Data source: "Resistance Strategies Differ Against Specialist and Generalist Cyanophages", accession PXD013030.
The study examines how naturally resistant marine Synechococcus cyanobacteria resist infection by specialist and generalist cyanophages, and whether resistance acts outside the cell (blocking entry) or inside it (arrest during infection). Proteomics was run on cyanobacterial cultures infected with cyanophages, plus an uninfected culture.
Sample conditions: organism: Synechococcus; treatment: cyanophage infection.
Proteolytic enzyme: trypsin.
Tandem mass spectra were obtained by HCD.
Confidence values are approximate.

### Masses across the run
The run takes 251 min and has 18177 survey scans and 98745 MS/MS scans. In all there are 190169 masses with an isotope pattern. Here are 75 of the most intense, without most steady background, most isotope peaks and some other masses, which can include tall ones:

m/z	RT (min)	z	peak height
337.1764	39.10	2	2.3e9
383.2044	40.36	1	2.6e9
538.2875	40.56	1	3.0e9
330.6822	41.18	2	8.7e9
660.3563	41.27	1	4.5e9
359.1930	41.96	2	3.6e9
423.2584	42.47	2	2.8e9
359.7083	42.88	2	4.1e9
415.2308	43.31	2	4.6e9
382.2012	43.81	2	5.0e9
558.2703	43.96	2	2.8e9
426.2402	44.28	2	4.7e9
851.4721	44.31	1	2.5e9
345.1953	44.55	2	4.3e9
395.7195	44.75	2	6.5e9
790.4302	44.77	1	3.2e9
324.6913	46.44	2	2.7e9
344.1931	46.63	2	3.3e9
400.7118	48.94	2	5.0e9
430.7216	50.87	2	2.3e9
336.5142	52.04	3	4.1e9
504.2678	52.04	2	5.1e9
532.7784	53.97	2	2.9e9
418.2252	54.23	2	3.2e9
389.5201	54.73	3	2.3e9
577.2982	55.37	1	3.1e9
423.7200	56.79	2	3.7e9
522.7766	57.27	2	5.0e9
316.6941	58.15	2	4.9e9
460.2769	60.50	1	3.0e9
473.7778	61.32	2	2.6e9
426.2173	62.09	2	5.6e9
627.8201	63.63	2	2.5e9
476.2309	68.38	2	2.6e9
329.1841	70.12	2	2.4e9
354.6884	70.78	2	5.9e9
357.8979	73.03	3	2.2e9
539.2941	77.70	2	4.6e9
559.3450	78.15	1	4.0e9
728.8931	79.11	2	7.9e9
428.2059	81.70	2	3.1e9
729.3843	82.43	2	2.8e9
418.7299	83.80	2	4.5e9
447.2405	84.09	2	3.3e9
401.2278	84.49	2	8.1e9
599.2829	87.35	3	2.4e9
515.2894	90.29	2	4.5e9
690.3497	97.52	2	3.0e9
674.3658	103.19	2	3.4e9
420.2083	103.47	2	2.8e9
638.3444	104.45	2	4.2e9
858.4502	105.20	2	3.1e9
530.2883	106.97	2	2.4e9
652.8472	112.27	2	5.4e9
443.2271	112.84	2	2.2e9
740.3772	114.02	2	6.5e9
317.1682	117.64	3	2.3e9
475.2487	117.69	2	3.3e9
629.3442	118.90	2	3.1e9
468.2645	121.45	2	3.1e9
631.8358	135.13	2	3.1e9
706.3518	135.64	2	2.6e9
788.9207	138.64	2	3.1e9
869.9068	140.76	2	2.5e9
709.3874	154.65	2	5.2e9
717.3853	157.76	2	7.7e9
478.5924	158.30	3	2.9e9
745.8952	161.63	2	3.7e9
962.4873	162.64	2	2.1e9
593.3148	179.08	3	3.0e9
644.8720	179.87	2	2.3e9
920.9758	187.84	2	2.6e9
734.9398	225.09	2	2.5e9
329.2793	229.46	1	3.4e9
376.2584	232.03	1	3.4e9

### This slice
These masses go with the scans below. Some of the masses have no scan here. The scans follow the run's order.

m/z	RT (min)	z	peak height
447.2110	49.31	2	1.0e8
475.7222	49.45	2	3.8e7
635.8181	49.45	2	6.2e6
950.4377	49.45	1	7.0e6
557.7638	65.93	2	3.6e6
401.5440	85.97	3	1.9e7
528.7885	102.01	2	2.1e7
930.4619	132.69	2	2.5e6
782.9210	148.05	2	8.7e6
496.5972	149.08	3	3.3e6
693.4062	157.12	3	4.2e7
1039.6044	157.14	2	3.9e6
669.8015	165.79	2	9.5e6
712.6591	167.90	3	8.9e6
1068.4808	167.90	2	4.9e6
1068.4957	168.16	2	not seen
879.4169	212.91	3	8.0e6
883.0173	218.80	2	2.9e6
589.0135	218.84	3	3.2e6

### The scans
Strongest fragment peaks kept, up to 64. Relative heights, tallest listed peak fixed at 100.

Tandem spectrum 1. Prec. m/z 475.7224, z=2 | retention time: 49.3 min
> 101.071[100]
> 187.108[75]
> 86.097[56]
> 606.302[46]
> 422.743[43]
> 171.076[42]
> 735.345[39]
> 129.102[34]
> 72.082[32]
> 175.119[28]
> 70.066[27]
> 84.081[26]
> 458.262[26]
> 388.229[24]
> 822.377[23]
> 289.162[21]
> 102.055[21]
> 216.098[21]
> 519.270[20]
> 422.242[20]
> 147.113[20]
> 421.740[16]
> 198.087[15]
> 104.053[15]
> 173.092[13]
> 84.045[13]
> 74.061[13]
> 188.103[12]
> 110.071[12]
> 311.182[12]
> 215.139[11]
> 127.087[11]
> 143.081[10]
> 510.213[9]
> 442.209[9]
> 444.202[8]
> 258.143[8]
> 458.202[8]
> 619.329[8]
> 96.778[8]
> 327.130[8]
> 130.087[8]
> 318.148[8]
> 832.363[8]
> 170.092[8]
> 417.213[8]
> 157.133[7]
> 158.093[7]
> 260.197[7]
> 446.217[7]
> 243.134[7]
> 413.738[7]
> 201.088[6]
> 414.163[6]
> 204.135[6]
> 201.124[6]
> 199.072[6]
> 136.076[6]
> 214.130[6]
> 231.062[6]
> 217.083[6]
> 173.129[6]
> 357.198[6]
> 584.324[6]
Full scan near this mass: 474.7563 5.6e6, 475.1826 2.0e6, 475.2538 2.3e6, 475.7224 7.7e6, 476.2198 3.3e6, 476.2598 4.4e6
Fragment matches: y1 +R at 175.119 | y3 +GG at 289.162 | y4 +V at 388.229 | y5 +M at 519.270 | y6 +S at 606.302 | y7 +E at 735.345 | y8 +S at 822.377 | b2 +(+57.02)-AS at 216.098 | y1-NH3 at 158.093 | y2-H2O at 214.130 | b2-H2O at 198.087 | b3-H2O at 327.130 | b4-H2O at 414.163 | a1 at 101.071 | a2 at 188.103 | int SMV at 318.148 | V immonium at 72.082 | E-H2O immonium at 84.045 | E immonium at 102.055 | M immonium at 104.053
Peptide call: (+57.02)-ASESMVGGR
P(correct): 85%

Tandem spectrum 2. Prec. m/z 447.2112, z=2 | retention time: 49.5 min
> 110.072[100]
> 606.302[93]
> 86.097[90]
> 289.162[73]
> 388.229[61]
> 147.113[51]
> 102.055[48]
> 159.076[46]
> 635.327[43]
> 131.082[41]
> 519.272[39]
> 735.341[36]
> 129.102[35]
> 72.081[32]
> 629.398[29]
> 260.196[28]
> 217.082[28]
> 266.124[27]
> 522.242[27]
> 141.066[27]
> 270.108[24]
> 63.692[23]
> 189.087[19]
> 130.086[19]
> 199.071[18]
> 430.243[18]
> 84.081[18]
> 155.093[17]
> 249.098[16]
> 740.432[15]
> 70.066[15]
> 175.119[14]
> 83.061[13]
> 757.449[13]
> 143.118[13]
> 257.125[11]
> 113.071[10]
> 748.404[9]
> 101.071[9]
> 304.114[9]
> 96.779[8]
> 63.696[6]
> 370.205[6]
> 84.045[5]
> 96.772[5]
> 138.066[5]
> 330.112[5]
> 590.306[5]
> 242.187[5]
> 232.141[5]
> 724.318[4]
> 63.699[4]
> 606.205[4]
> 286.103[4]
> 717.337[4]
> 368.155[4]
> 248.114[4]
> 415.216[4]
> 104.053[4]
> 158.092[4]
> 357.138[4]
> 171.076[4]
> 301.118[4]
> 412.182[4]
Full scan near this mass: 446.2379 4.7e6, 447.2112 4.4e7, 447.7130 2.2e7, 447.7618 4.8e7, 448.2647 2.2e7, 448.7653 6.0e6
Relative to scan 1, this peptide measures about 57.02 Da lighter. The peaks in common include that scan's y1, y3, y4, y5, y6 and y7. Shifted by that mass: scan 1's b2 to 159.076.
Fragment matches: y1 +R at 175.119 | y2 +G at 232.141 | y3 +G at 289.162 | y4 +V at 388.229 | y5 +M at 519.272 | y6 +S at 606.302 | y7 +E at 735.341 | b2 +AS at 159.076 | y1-NH3 at 158.092 | y7-H2O at 717.337 | b2-H2O at 141.066 | b3-H2O at 270.108 | b4-H2O at 357.138 | a2 at 131.082 | int SES-H2O at 286.103 | int SES at 304.114 | V immonium at 72.081 | E-H2O immonium at 84.045 | E immonium at 102.055 | M immonium at 104.053
Peptide call: ASESMVGGR
P(correct): 99%

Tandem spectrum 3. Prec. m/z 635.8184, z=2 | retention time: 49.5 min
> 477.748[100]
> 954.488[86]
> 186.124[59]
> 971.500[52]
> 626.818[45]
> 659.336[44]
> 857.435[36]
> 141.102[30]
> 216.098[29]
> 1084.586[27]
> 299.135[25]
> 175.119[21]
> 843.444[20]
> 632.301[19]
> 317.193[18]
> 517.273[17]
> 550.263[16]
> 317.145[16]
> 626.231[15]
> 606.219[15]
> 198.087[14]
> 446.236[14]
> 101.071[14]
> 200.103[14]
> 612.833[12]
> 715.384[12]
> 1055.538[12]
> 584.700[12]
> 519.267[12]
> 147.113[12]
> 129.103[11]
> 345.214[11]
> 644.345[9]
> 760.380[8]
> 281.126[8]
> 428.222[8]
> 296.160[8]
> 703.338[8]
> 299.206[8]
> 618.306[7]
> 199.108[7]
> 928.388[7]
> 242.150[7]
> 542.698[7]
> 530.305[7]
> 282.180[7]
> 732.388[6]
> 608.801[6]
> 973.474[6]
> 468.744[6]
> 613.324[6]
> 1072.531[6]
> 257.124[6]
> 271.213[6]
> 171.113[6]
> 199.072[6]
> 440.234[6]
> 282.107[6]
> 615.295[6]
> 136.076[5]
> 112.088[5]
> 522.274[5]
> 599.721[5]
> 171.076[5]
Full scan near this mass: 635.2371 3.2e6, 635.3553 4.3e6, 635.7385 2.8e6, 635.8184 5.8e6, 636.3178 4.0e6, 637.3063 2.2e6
Fragment matches: y1 +K at 147.113 | y6 at 659.336 | y7 +T at 760.380 | y8 +P at 857.435 | y9 +P at 954.488 | y9 2+ at 477.748 | y10 +T at 1055.538 | b2 +QS at 216.098 | b3 +T at 317.145 | y1-H2O at 129.103 | y9-H2O 2+ at 468.744 | y10-H2O 2+ at 519.267 | b2-H2O at 198.087 | b2-NH3 at 199.072 | b3-H2O at 299.135 | a1 at 101.071 | parent-H2O 2+ at 626.818 | int TP-CO at 171.113 | int TP at 199.108 | int TPP at 296.160
Peptide call: QSTPPTPGQTEK
P(correct): 99%

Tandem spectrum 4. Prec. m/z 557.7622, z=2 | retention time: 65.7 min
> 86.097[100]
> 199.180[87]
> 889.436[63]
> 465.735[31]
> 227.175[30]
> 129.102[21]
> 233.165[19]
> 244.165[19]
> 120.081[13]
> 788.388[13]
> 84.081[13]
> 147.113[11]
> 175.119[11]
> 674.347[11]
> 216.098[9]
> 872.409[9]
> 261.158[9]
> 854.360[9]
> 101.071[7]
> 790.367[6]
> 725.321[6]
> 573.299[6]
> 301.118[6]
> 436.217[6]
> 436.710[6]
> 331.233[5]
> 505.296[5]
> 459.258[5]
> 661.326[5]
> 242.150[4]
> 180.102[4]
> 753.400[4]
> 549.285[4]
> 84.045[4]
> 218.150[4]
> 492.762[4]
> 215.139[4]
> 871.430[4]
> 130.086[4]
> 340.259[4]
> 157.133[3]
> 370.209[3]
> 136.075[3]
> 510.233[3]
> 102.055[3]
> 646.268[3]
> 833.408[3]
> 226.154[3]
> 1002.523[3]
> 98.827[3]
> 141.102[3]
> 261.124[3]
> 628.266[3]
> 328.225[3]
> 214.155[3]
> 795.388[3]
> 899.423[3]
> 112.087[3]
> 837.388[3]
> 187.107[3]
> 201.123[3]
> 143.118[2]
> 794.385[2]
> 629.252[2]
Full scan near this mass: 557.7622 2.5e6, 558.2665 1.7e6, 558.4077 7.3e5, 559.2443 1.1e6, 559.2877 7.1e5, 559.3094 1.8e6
Fragment matches: y1 +R at 175.119 | y4 +TSM(+15.99) at 510.233 | y6 +SQ at 725.321 | y7 +E at 854.360 | b2 +LF at 261.158 | y6-CH4SO at 661.326 | y7-CH4SO at 790.367 | a2 at 233.165 | E-H2O immonium at 84.045 | L/I immonium at 86.097 | Q immonium at 101.071 | E immonium at 102.055 | R-NH3 immonium at 112.087 | F immonium at 120.081
Peptide call: LFESQTSM(+15.99)R
P(correct): 90%

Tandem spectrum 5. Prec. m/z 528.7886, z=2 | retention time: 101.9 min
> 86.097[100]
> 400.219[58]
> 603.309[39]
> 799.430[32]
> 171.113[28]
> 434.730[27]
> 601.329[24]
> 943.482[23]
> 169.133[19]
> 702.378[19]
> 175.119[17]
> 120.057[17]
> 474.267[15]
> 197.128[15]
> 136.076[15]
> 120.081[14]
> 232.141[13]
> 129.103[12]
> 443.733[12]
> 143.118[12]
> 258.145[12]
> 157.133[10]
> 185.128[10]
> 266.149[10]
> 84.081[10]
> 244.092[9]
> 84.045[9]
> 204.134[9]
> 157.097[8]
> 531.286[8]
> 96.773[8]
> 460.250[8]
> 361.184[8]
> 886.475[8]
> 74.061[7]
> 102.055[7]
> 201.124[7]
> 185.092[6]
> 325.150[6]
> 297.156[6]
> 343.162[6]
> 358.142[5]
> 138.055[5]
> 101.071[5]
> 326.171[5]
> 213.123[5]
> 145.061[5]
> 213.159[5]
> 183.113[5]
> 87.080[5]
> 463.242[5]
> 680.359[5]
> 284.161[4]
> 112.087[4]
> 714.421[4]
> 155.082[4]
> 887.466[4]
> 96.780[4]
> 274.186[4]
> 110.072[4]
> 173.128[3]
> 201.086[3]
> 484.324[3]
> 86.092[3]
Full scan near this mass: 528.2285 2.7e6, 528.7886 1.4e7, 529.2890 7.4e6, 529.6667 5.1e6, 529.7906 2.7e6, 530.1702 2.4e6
Fragment matches: y1 +R at 175.119 | y2 +G at 232.141 | y3 +E at 361.184 | y4 +L at 474.267 | y5 +E at 603.309 | y6 +V at 702.378 | y7 +P at 799.430 | y7 2+ at 400.219 | y8 2+ +S at 443.733 | y9 +G at 943.482 | b2 +IG at 171.113 | b3 +S at 258.145 | y8-H2O 2+ at 434.730 | y9-H2O 2+ at 463.242 | a2 at 143.118 | int GS at 145.061 | int SP-CO at 157.097 | int PV-CO at 169.133 | int SP at 185.092 | int PV at 197.128 | int SPV-H2O at 266.149 | int SPV at 284.161 | int PVE at 326.171 | E-H2O immonium at 84.045 | L/I immonium at 86.097 | E immonium at 102.055 | R-NH3 immonium at 112.087
Peptide call: IGSPVELEGR
P(correct): 99%

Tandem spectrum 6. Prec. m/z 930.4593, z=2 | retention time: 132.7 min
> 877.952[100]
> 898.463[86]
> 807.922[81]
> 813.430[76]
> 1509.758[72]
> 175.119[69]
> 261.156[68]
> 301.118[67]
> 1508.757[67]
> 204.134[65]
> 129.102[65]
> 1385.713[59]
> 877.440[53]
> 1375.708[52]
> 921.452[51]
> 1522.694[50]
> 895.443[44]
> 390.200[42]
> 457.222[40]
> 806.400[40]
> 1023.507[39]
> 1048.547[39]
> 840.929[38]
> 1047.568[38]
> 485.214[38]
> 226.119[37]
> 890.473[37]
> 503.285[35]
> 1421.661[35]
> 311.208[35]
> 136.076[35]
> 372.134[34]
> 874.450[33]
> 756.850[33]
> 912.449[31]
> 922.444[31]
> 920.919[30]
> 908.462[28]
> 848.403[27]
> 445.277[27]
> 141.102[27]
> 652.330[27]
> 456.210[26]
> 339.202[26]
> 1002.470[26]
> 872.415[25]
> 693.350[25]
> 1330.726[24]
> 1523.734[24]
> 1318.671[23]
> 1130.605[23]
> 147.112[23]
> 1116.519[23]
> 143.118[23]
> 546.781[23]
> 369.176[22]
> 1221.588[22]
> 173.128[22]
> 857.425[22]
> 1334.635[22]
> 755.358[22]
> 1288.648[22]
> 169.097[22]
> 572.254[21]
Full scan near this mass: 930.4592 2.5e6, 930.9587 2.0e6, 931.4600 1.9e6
Fragment matches: y1 +K at 147.112 | y2 +G at 204.134 | y3 +E(+57.02) at 390.200 | y4 +L at 503.285 | y11 at 1130.605 | y14 +STG at 1375.708 | y16 2+ +HI at 813.430 | b3 +M(+15.99)SH at 372.134 | b4 +I at 485.214 | b5 +S at 572.254 | b17 2+ at 857.425 | y1-H2O at 129.102 | b17-H2O 2+ at 848.403 | a4 at 457.222 | parent-CH4SO 2+ at 898.463 | parent-H2O 2+ at 921.452
Peptide call: M(+15.99)SHISTGGGASLELLE(+57.02)GK
P(correct): 70%

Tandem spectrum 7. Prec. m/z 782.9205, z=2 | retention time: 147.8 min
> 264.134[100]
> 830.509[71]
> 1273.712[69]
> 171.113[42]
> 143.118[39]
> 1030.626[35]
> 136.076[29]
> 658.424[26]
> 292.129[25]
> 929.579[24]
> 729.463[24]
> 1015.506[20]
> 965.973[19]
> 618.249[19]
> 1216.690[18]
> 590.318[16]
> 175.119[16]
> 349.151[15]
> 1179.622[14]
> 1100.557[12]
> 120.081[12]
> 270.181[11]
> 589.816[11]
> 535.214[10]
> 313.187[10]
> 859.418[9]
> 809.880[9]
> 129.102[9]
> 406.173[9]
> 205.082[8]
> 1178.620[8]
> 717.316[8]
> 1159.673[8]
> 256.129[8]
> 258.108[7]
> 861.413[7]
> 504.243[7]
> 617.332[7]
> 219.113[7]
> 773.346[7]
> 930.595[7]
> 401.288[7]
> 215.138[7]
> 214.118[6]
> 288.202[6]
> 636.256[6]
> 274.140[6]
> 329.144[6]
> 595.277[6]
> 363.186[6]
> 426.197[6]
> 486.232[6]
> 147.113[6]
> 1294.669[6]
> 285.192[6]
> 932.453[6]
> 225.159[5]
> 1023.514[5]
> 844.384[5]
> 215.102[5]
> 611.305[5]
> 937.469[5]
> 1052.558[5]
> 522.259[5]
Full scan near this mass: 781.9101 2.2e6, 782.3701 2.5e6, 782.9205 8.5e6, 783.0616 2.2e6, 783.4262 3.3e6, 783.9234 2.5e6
Fragment matches: y1 +R at 175.119 | y2 +I at 288.202 | y3 +L at 401.288 | y6 +GSI at 658.424 | y7 +A at 729.463 | y8 +T at 830.509 | y9 +V at 929.579 | y10 +T at 1030.626 | y11 +E at 1159.673 | y12 +G at 1216.690 | y13 +G at 1273.712 | b2 +(+57.02)-AY at 292.129 | b3 +G at 349.151 | b4 +G at 406.173 | b5 +E at 535.214 | b6-H2O at 618.249 | b7-H2O at 717.316 | a2 at 264.134 | Y immonium at 136.076
Peptide call: (+57.02)-AYGGETVTAGSILIR
P(correct): 65%

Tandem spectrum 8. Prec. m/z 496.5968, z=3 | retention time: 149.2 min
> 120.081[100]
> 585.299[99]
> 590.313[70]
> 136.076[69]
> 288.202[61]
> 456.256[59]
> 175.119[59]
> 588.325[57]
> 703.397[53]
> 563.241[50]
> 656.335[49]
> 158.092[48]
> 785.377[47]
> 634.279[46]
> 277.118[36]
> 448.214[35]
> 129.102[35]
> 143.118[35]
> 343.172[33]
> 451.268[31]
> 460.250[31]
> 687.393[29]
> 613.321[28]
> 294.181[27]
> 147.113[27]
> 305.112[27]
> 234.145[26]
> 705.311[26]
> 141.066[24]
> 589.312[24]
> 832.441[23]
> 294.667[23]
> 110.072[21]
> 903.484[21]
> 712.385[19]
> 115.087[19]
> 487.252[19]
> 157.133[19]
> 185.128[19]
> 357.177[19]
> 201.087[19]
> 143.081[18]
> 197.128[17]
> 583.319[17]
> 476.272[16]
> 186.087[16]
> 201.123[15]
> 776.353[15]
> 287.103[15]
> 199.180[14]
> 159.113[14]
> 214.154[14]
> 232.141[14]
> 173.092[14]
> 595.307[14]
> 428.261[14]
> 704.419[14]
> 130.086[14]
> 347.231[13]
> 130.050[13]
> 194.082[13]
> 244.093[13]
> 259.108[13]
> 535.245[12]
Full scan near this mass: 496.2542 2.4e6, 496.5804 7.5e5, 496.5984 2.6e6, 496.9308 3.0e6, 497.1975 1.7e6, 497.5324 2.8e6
Fragment matches: y1 +K at 147.113 | y2 +S at 234.145 | y3 +L at 347.231 | y4 +E at 476.272 | y5 +N at 590.313 | y6 +I at 703.397 | y7 +E at 832.441 | y8 +A at 903.484 | b3 +RDA at 343.172 | b4 +L at 456.256 | b5 +E at 585.299 | b6 +A at 656.335 | b7 +E at 785.377 | y1-H2O at 129.102 | y1-NH3 at 130.086 | a4 at 428.261 | int EIN at 357.177
Peptide call: RDALEAEINELSK
P(correct): 99%

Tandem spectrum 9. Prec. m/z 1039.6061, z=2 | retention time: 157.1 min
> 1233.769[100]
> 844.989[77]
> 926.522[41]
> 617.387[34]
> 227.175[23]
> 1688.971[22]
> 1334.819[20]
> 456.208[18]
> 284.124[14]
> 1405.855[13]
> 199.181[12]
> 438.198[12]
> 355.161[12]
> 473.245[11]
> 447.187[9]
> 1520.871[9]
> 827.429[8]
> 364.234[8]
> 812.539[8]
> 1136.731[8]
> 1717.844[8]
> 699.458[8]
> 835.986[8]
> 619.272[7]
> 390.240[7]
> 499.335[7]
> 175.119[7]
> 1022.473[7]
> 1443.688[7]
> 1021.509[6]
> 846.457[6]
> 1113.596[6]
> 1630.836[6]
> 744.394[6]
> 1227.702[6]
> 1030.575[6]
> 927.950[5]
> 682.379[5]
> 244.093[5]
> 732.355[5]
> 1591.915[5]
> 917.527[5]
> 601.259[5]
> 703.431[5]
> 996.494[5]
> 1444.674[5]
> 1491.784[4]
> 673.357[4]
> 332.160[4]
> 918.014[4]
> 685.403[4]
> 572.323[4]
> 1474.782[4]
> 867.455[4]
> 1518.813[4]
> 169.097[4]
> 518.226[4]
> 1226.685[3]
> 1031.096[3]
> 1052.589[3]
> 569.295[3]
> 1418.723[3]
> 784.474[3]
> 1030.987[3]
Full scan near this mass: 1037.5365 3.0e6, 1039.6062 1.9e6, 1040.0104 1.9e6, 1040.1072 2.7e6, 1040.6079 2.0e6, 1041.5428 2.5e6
Fragment matches: y4 at 499.335 | y6 +TV at 699.458 | y7 +L at 812.539 | y11 at 1233.769 | y11 2+ at 617.387 | y12 +T at 1334.819 | y13 +A at 1405.855 | y13 2+ at 703.431 | y14 +D at 1520.871 | y15 +A at 1591.915 | y16 +P at 1688.971 | y16 2+ at 844.989 | y17 2+ +Y at 926.522 | b2 +LI at 227.175 | b3 +Y at 390.240 | b6 +PAD at 673.357 | b7 +A at 744.394 | y16-H2O 2+ at 835.986 | y17-NH3 2+ at 918.014 | b8-H2O at 827.429 | a2 at 199.181 | parent-NH3 2+ at 1031.096 | int PA at 169.097 | int PAD at 284.124 | int YPA at 332.160 | int PADA at 355.161 | int YPAD at 447.187 | int PADAT at 456.208
Peptide call: LIYPADATPPQVLTVRPVK
P(correct): 99%

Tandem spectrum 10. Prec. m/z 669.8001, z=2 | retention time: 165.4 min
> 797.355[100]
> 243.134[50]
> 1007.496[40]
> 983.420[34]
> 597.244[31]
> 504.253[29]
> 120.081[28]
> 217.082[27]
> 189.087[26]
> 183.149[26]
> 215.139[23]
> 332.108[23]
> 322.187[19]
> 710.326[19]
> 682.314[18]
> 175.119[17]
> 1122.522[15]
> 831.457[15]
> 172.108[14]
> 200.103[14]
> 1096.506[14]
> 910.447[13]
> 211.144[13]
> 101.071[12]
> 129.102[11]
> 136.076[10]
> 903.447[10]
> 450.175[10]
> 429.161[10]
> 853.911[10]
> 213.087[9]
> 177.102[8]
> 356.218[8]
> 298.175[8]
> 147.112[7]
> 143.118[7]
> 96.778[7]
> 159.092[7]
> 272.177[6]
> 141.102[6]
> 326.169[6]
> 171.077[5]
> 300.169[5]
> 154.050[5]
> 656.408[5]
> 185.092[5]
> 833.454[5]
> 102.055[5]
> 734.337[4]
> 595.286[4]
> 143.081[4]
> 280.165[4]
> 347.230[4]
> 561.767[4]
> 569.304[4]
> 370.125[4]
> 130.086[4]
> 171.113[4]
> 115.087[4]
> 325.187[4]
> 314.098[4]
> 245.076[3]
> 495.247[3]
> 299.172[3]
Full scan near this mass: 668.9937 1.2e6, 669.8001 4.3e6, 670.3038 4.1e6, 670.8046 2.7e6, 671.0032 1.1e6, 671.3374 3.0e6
Fragment matches: y1 +R at 175.119 | y3 +C(+57.02)D at 450.175 | y4 +F at 597.244 | y5 +L at 710.326 | y6 +S at 797.355 | y7 +I at 910.447 | y8 +P at 1007.496 | y8 2+ at 504.253 | y9 +D at 1122.522 | y9 2+ at 561.767 | b2 +SE at 217.082 | b3 +D at 332.108 | b4 +P at 429.161 | y8-H2O 2+ at 495.247 | b3-H2O at 314.098 | a2 at 189.087 | int PI-CO at 183.149 | int DP-CO at 185.092 | int PI at 211.144 | int DP at 213.087 | int ED at 245.076 | int PIS-H2O at 280.165 | int PIS at 298.175 | int DPI at 326.169 | E immonium at 102.055 | F immonium at 120.081
Peptide call: SEDPISLFC(+57.02)DR
P(correct): 90%

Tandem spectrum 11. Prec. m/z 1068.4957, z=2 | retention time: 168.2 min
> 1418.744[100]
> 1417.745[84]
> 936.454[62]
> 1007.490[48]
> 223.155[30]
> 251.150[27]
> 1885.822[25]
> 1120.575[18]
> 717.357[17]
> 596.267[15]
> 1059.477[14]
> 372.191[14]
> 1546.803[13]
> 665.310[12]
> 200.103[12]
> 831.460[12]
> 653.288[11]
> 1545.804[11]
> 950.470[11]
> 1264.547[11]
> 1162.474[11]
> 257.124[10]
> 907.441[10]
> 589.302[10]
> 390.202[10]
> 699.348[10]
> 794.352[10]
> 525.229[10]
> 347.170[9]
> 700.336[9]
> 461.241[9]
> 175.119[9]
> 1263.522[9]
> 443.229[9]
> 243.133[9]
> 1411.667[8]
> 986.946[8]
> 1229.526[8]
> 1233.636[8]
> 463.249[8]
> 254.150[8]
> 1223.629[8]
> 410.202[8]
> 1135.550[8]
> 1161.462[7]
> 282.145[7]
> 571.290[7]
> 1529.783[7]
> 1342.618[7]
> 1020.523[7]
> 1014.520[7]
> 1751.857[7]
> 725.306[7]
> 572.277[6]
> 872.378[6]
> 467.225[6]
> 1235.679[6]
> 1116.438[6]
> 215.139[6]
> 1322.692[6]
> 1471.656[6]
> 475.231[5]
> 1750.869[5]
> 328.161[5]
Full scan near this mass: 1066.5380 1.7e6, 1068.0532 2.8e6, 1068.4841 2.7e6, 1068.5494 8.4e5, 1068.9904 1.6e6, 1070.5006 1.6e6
Fragment matches: y4 at 463.249 | y6 +SD at 665.310 | y7 +E at 794.352 | y8 +L at 907.441 | y9 +I at 1020.523 | y10 +D at 1135.550 | y12 +FE at 1411.667 | y16 at 1885.822 | b2 +HI at 251.150 | b4 +TD at 467.225 | b5 +E at 596.267 | b6 +E at 725.306 | b7 +F at 872.378 | b9 +ED at 1116.438 | b10 +I at 1229.526 | b11 +L at 1342.618 | b12 +E at 1471.656 | a2 at 223.155 | parent-H2O 2+ at 1059.477
Peptide call: HITDEEFEDILESDTSQK
P(correct): 90%

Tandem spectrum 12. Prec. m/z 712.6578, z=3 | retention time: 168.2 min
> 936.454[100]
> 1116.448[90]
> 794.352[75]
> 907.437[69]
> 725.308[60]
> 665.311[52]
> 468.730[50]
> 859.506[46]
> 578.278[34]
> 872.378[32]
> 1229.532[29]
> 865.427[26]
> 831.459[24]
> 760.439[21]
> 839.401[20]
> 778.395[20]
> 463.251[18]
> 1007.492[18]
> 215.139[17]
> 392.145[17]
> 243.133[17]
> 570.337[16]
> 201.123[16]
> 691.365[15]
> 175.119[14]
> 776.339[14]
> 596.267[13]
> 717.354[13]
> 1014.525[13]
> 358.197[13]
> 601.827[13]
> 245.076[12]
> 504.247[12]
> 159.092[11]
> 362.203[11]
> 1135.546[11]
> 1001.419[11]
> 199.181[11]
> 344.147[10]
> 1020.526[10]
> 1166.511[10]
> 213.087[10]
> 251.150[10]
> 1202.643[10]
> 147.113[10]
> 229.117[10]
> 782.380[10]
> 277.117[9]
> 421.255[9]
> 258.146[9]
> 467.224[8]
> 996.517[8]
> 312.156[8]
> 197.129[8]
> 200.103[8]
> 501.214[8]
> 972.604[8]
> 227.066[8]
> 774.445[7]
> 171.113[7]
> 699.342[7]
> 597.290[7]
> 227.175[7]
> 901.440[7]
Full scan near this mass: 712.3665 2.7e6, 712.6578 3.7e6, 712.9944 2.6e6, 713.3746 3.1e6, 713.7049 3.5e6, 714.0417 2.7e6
The same neutral mass as scan 11, at another charge and at about the same time. Recurring here: scan 11's b9, b10, y4, y6, y7, y8, y9 and y10.
Fragment matches: y1 +K at 147.113 | y3 +SQ at 362.203 | y4 +T at 463.251 | y5 +D at 578.278 | y6 +S at 665.311 | y7 +E at 794.352 | y8 +L at 907.437 | y9 +I at 1020.526 | y10 +D at 1135.546 | b2 +HI at 251.150 | b4 +TD at 467.224 | b5 +E at 596.267 | b6 +E at 725.308 | b7 +F at 872.378 | b8 +E at 1001.419 | b8 2+ at 501.214 | b9 +D at 1116.448 | b10 +I at 1229.532 | y2-NH3 at 258.146 | y7-H2O at 776.339 | int IT-H2O at 197.129 | int IL-CO at 199.181 | int DI-CO at 201.123 | int IT at 215.139 | int DE-H2O at 227.066 | int IL at 227.175 | int DI at 229.117 | int LE at 243.133 | int DE at 245.076 | int EF at 277.117 | int FED at 392.145
Peptide call: HITDEEFEDILESDTSQK
P(correct): 99%

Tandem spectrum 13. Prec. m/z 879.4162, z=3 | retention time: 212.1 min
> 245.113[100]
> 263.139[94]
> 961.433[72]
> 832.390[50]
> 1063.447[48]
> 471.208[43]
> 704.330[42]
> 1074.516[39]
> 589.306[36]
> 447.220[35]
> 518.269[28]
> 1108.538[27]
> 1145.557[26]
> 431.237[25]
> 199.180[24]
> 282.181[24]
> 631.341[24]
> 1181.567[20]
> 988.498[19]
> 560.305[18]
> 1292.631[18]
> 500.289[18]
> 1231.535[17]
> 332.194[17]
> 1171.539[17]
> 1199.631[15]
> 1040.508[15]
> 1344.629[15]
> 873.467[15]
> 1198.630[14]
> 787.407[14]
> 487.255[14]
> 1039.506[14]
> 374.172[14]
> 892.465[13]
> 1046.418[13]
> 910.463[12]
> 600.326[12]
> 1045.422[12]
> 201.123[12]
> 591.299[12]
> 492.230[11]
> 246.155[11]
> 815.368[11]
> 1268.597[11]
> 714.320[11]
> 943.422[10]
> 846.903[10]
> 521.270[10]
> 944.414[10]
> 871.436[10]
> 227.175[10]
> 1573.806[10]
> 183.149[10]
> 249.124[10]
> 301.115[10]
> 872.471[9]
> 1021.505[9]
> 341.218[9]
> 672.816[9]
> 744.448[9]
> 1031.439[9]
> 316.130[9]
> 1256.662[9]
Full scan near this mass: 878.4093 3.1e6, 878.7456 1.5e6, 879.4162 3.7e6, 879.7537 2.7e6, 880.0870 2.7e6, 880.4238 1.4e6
Fragment matches: y2 +AR at 246.155 | y4 +GQ at 431.237 | y5 +S at 518.269 | y6 +A at 589.306 | y7 +D at 704.330 | y8 +Q at 832.390 | y9 +E at 961.433 | y10 +I at 1074.516 | y11 +A at 1145.557 | y12 +F at 1292.631 | y15 +PAL at 1573.806 | y15 2+ at 787.407 | b2 +WE at 316.130 | b9 at 1063.447 | b11 +PA at 1231.535 | b12 +L at 1344.629 | y8-NH3 at 815.368 | y9-H2O at 943.422 | y9-NH3 at 944.414 | b9-NH3 at 1046.418 | int PAL at 282.181 | int QN(+0.98)G at 301.115 | int PALFA at 500.289
Peptide call: WEYQN(+0.98)GQGVPALFAIEQDASGQAR
P(correct): 85%

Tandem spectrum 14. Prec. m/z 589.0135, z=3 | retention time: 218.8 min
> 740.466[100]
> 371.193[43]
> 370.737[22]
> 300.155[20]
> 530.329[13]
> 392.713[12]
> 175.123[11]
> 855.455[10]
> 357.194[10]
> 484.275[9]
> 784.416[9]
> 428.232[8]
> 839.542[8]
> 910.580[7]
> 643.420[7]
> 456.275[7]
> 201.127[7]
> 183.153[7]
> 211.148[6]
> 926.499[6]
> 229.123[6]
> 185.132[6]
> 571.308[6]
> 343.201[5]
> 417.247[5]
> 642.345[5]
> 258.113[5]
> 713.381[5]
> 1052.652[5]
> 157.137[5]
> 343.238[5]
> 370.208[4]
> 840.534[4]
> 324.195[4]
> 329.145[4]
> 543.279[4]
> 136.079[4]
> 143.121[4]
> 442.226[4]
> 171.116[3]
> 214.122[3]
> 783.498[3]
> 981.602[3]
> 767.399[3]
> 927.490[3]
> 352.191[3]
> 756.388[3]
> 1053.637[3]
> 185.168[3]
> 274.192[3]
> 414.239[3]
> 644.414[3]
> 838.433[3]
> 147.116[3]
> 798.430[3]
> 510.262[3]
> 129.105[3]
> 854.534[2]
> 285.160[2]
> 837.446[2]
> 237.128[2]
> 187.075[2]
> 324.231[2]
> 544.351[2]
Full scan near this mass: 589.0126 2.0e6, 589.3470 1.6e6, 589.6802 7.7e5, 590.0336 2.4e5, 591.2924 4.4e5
Fragment matches: y3 +LER at 417.247 | y4 +L at 530.329 | y5 +L at 643.420 | y6 +P at 740.466 | y6 2+ at 370.737 | y7 +V at 839.542 | y8 +A at 910.580 | y9 +A at 981.602 | y10 +A at 1052.652 | b2 +VE at 229.123 | b5 +SLN at 543.279 | b6 +V at 642.345 | b7 +A at 713.381 | b8 +A at 784.416 | b9 +A at 855.455 | b10 +A at 926.499 | b8-NH3 at 767.399 | b9-H2O at 837.446 | b9-NH3 at 838.433 | a2 at 201.127 | int PLL at 324.231
Peptide call: VESLNVAAAAVPLLLER
P(correct): 99%

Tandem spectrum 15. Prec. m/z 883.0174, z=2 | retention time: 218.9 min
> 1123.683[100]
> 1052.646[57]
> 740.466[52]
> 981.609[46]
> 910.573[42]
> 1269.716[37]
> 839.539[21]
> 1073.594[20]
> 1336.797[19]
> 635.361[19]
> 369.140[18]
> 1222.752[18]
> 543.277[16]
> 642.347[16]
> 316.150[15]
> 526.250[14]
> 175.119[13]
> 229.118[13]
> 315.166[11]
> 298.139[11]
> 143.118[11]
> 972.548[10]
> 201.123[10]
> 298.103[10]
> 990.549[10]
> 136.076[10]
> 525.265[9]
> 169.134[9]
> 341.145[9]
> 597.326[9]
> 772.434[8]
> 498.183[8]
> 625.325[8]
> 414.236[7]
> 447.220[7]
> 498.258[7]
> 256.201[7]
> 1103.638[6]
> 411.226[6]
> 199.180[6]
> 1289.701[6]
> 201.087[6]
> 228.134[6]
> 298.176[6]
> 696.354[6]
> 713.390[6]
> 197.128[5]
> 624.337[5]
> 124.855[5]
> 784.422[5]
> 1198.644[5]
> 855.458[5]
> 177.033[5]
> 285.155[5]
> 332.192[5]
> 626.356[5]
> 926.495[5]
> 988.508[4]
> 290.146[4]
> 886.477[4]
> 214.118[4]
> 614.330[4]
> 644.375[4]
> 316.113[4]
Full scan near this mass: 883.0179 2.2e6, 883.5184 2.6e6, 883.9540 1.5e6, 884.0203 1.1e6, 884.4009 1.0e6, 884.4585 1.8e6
The same neutral mass as scan 14, at another charge and at about the same time. Shared peaks include scan 14's b8, b9, b10, y6, y7, y8, y9 and y10.
Fragment matches: y1 +R at 175.119 | y6 at 740.466 | y7 +V at 839.539 | y8 +A at 910.573 | y9 +A at 981.609 | y10 +A at 1052.646 | y11 +A at 1123.683 | y12 +V at 1222.752 | y13 +N at 1336.797 | b2 +VE at 229.118 | b3 +S at 316.150 | b5 +LN at 543.277 | b6 +V at 642.347 | b7 +A at 713.390 | b8 +A at 784.422 | b9 +A at 855.458 | b10 +A at 926.495 | b3-H2O at 298.139 | b4-H2O at 411.226 | b5-H2O at 525.265 | b5-NH3 at 526.250 | b6-H2O at 624.337 | b6-NH3 at 625.325 | b7-NH3 at 696.354 | a2 at 201.123 | int VP-CO at 169.134 | int VP at 197.128 | int NV at 214.118 | int LN at 228.134 | int NVA at 285.155 | int SLN at 315.166 | int SLNV at 414.236
Peptide call: VESLNVAAAAVPLLLER
P(correct): 99%

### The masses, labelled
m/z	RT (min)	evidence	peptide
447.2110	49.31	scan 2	ASESMVGGR
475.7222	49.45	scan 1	(+57.02)-ASESMVGGR
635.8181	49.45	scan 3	QSTPPTPGQTEK
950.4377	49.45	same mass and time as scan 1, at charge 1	(+57.02)-ASESMVGGR
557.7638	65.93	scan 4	LFESQTSM(+15.99)R
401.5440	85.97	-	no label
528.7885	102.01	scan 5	IGSPVELEGR
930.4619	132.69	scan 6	M(+15.99)SHISTGGGASLELLE(+57.02)GK (uncertain)
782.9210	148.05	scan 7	(+57.02)-AYGGETVTAGSILIR (uncertain)
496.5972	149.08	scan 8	RDALEAEINELSK
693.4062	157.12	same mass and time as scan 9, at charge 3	LIYPADATPPQVLTVRPVK
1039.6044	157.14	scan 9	LIYPADATPPQVLTVRPVK
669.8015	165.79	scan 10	SEDPISLFC(+57.02)DR
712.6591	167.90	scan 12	HITDEEFEDILESDTSQK
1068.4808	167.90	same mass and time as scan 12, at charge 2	HITDEEFEDILESDTSQK
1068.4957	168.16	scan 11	HITDEEFEDILESDTSQK
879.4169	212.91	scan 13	WEYQN(+0.98)GQGVPALFAIEQDASGQAR
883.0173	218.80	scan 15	VESLNVAAAAVPLLLER
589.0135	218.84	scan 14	VESLNVAAAAVPLLLER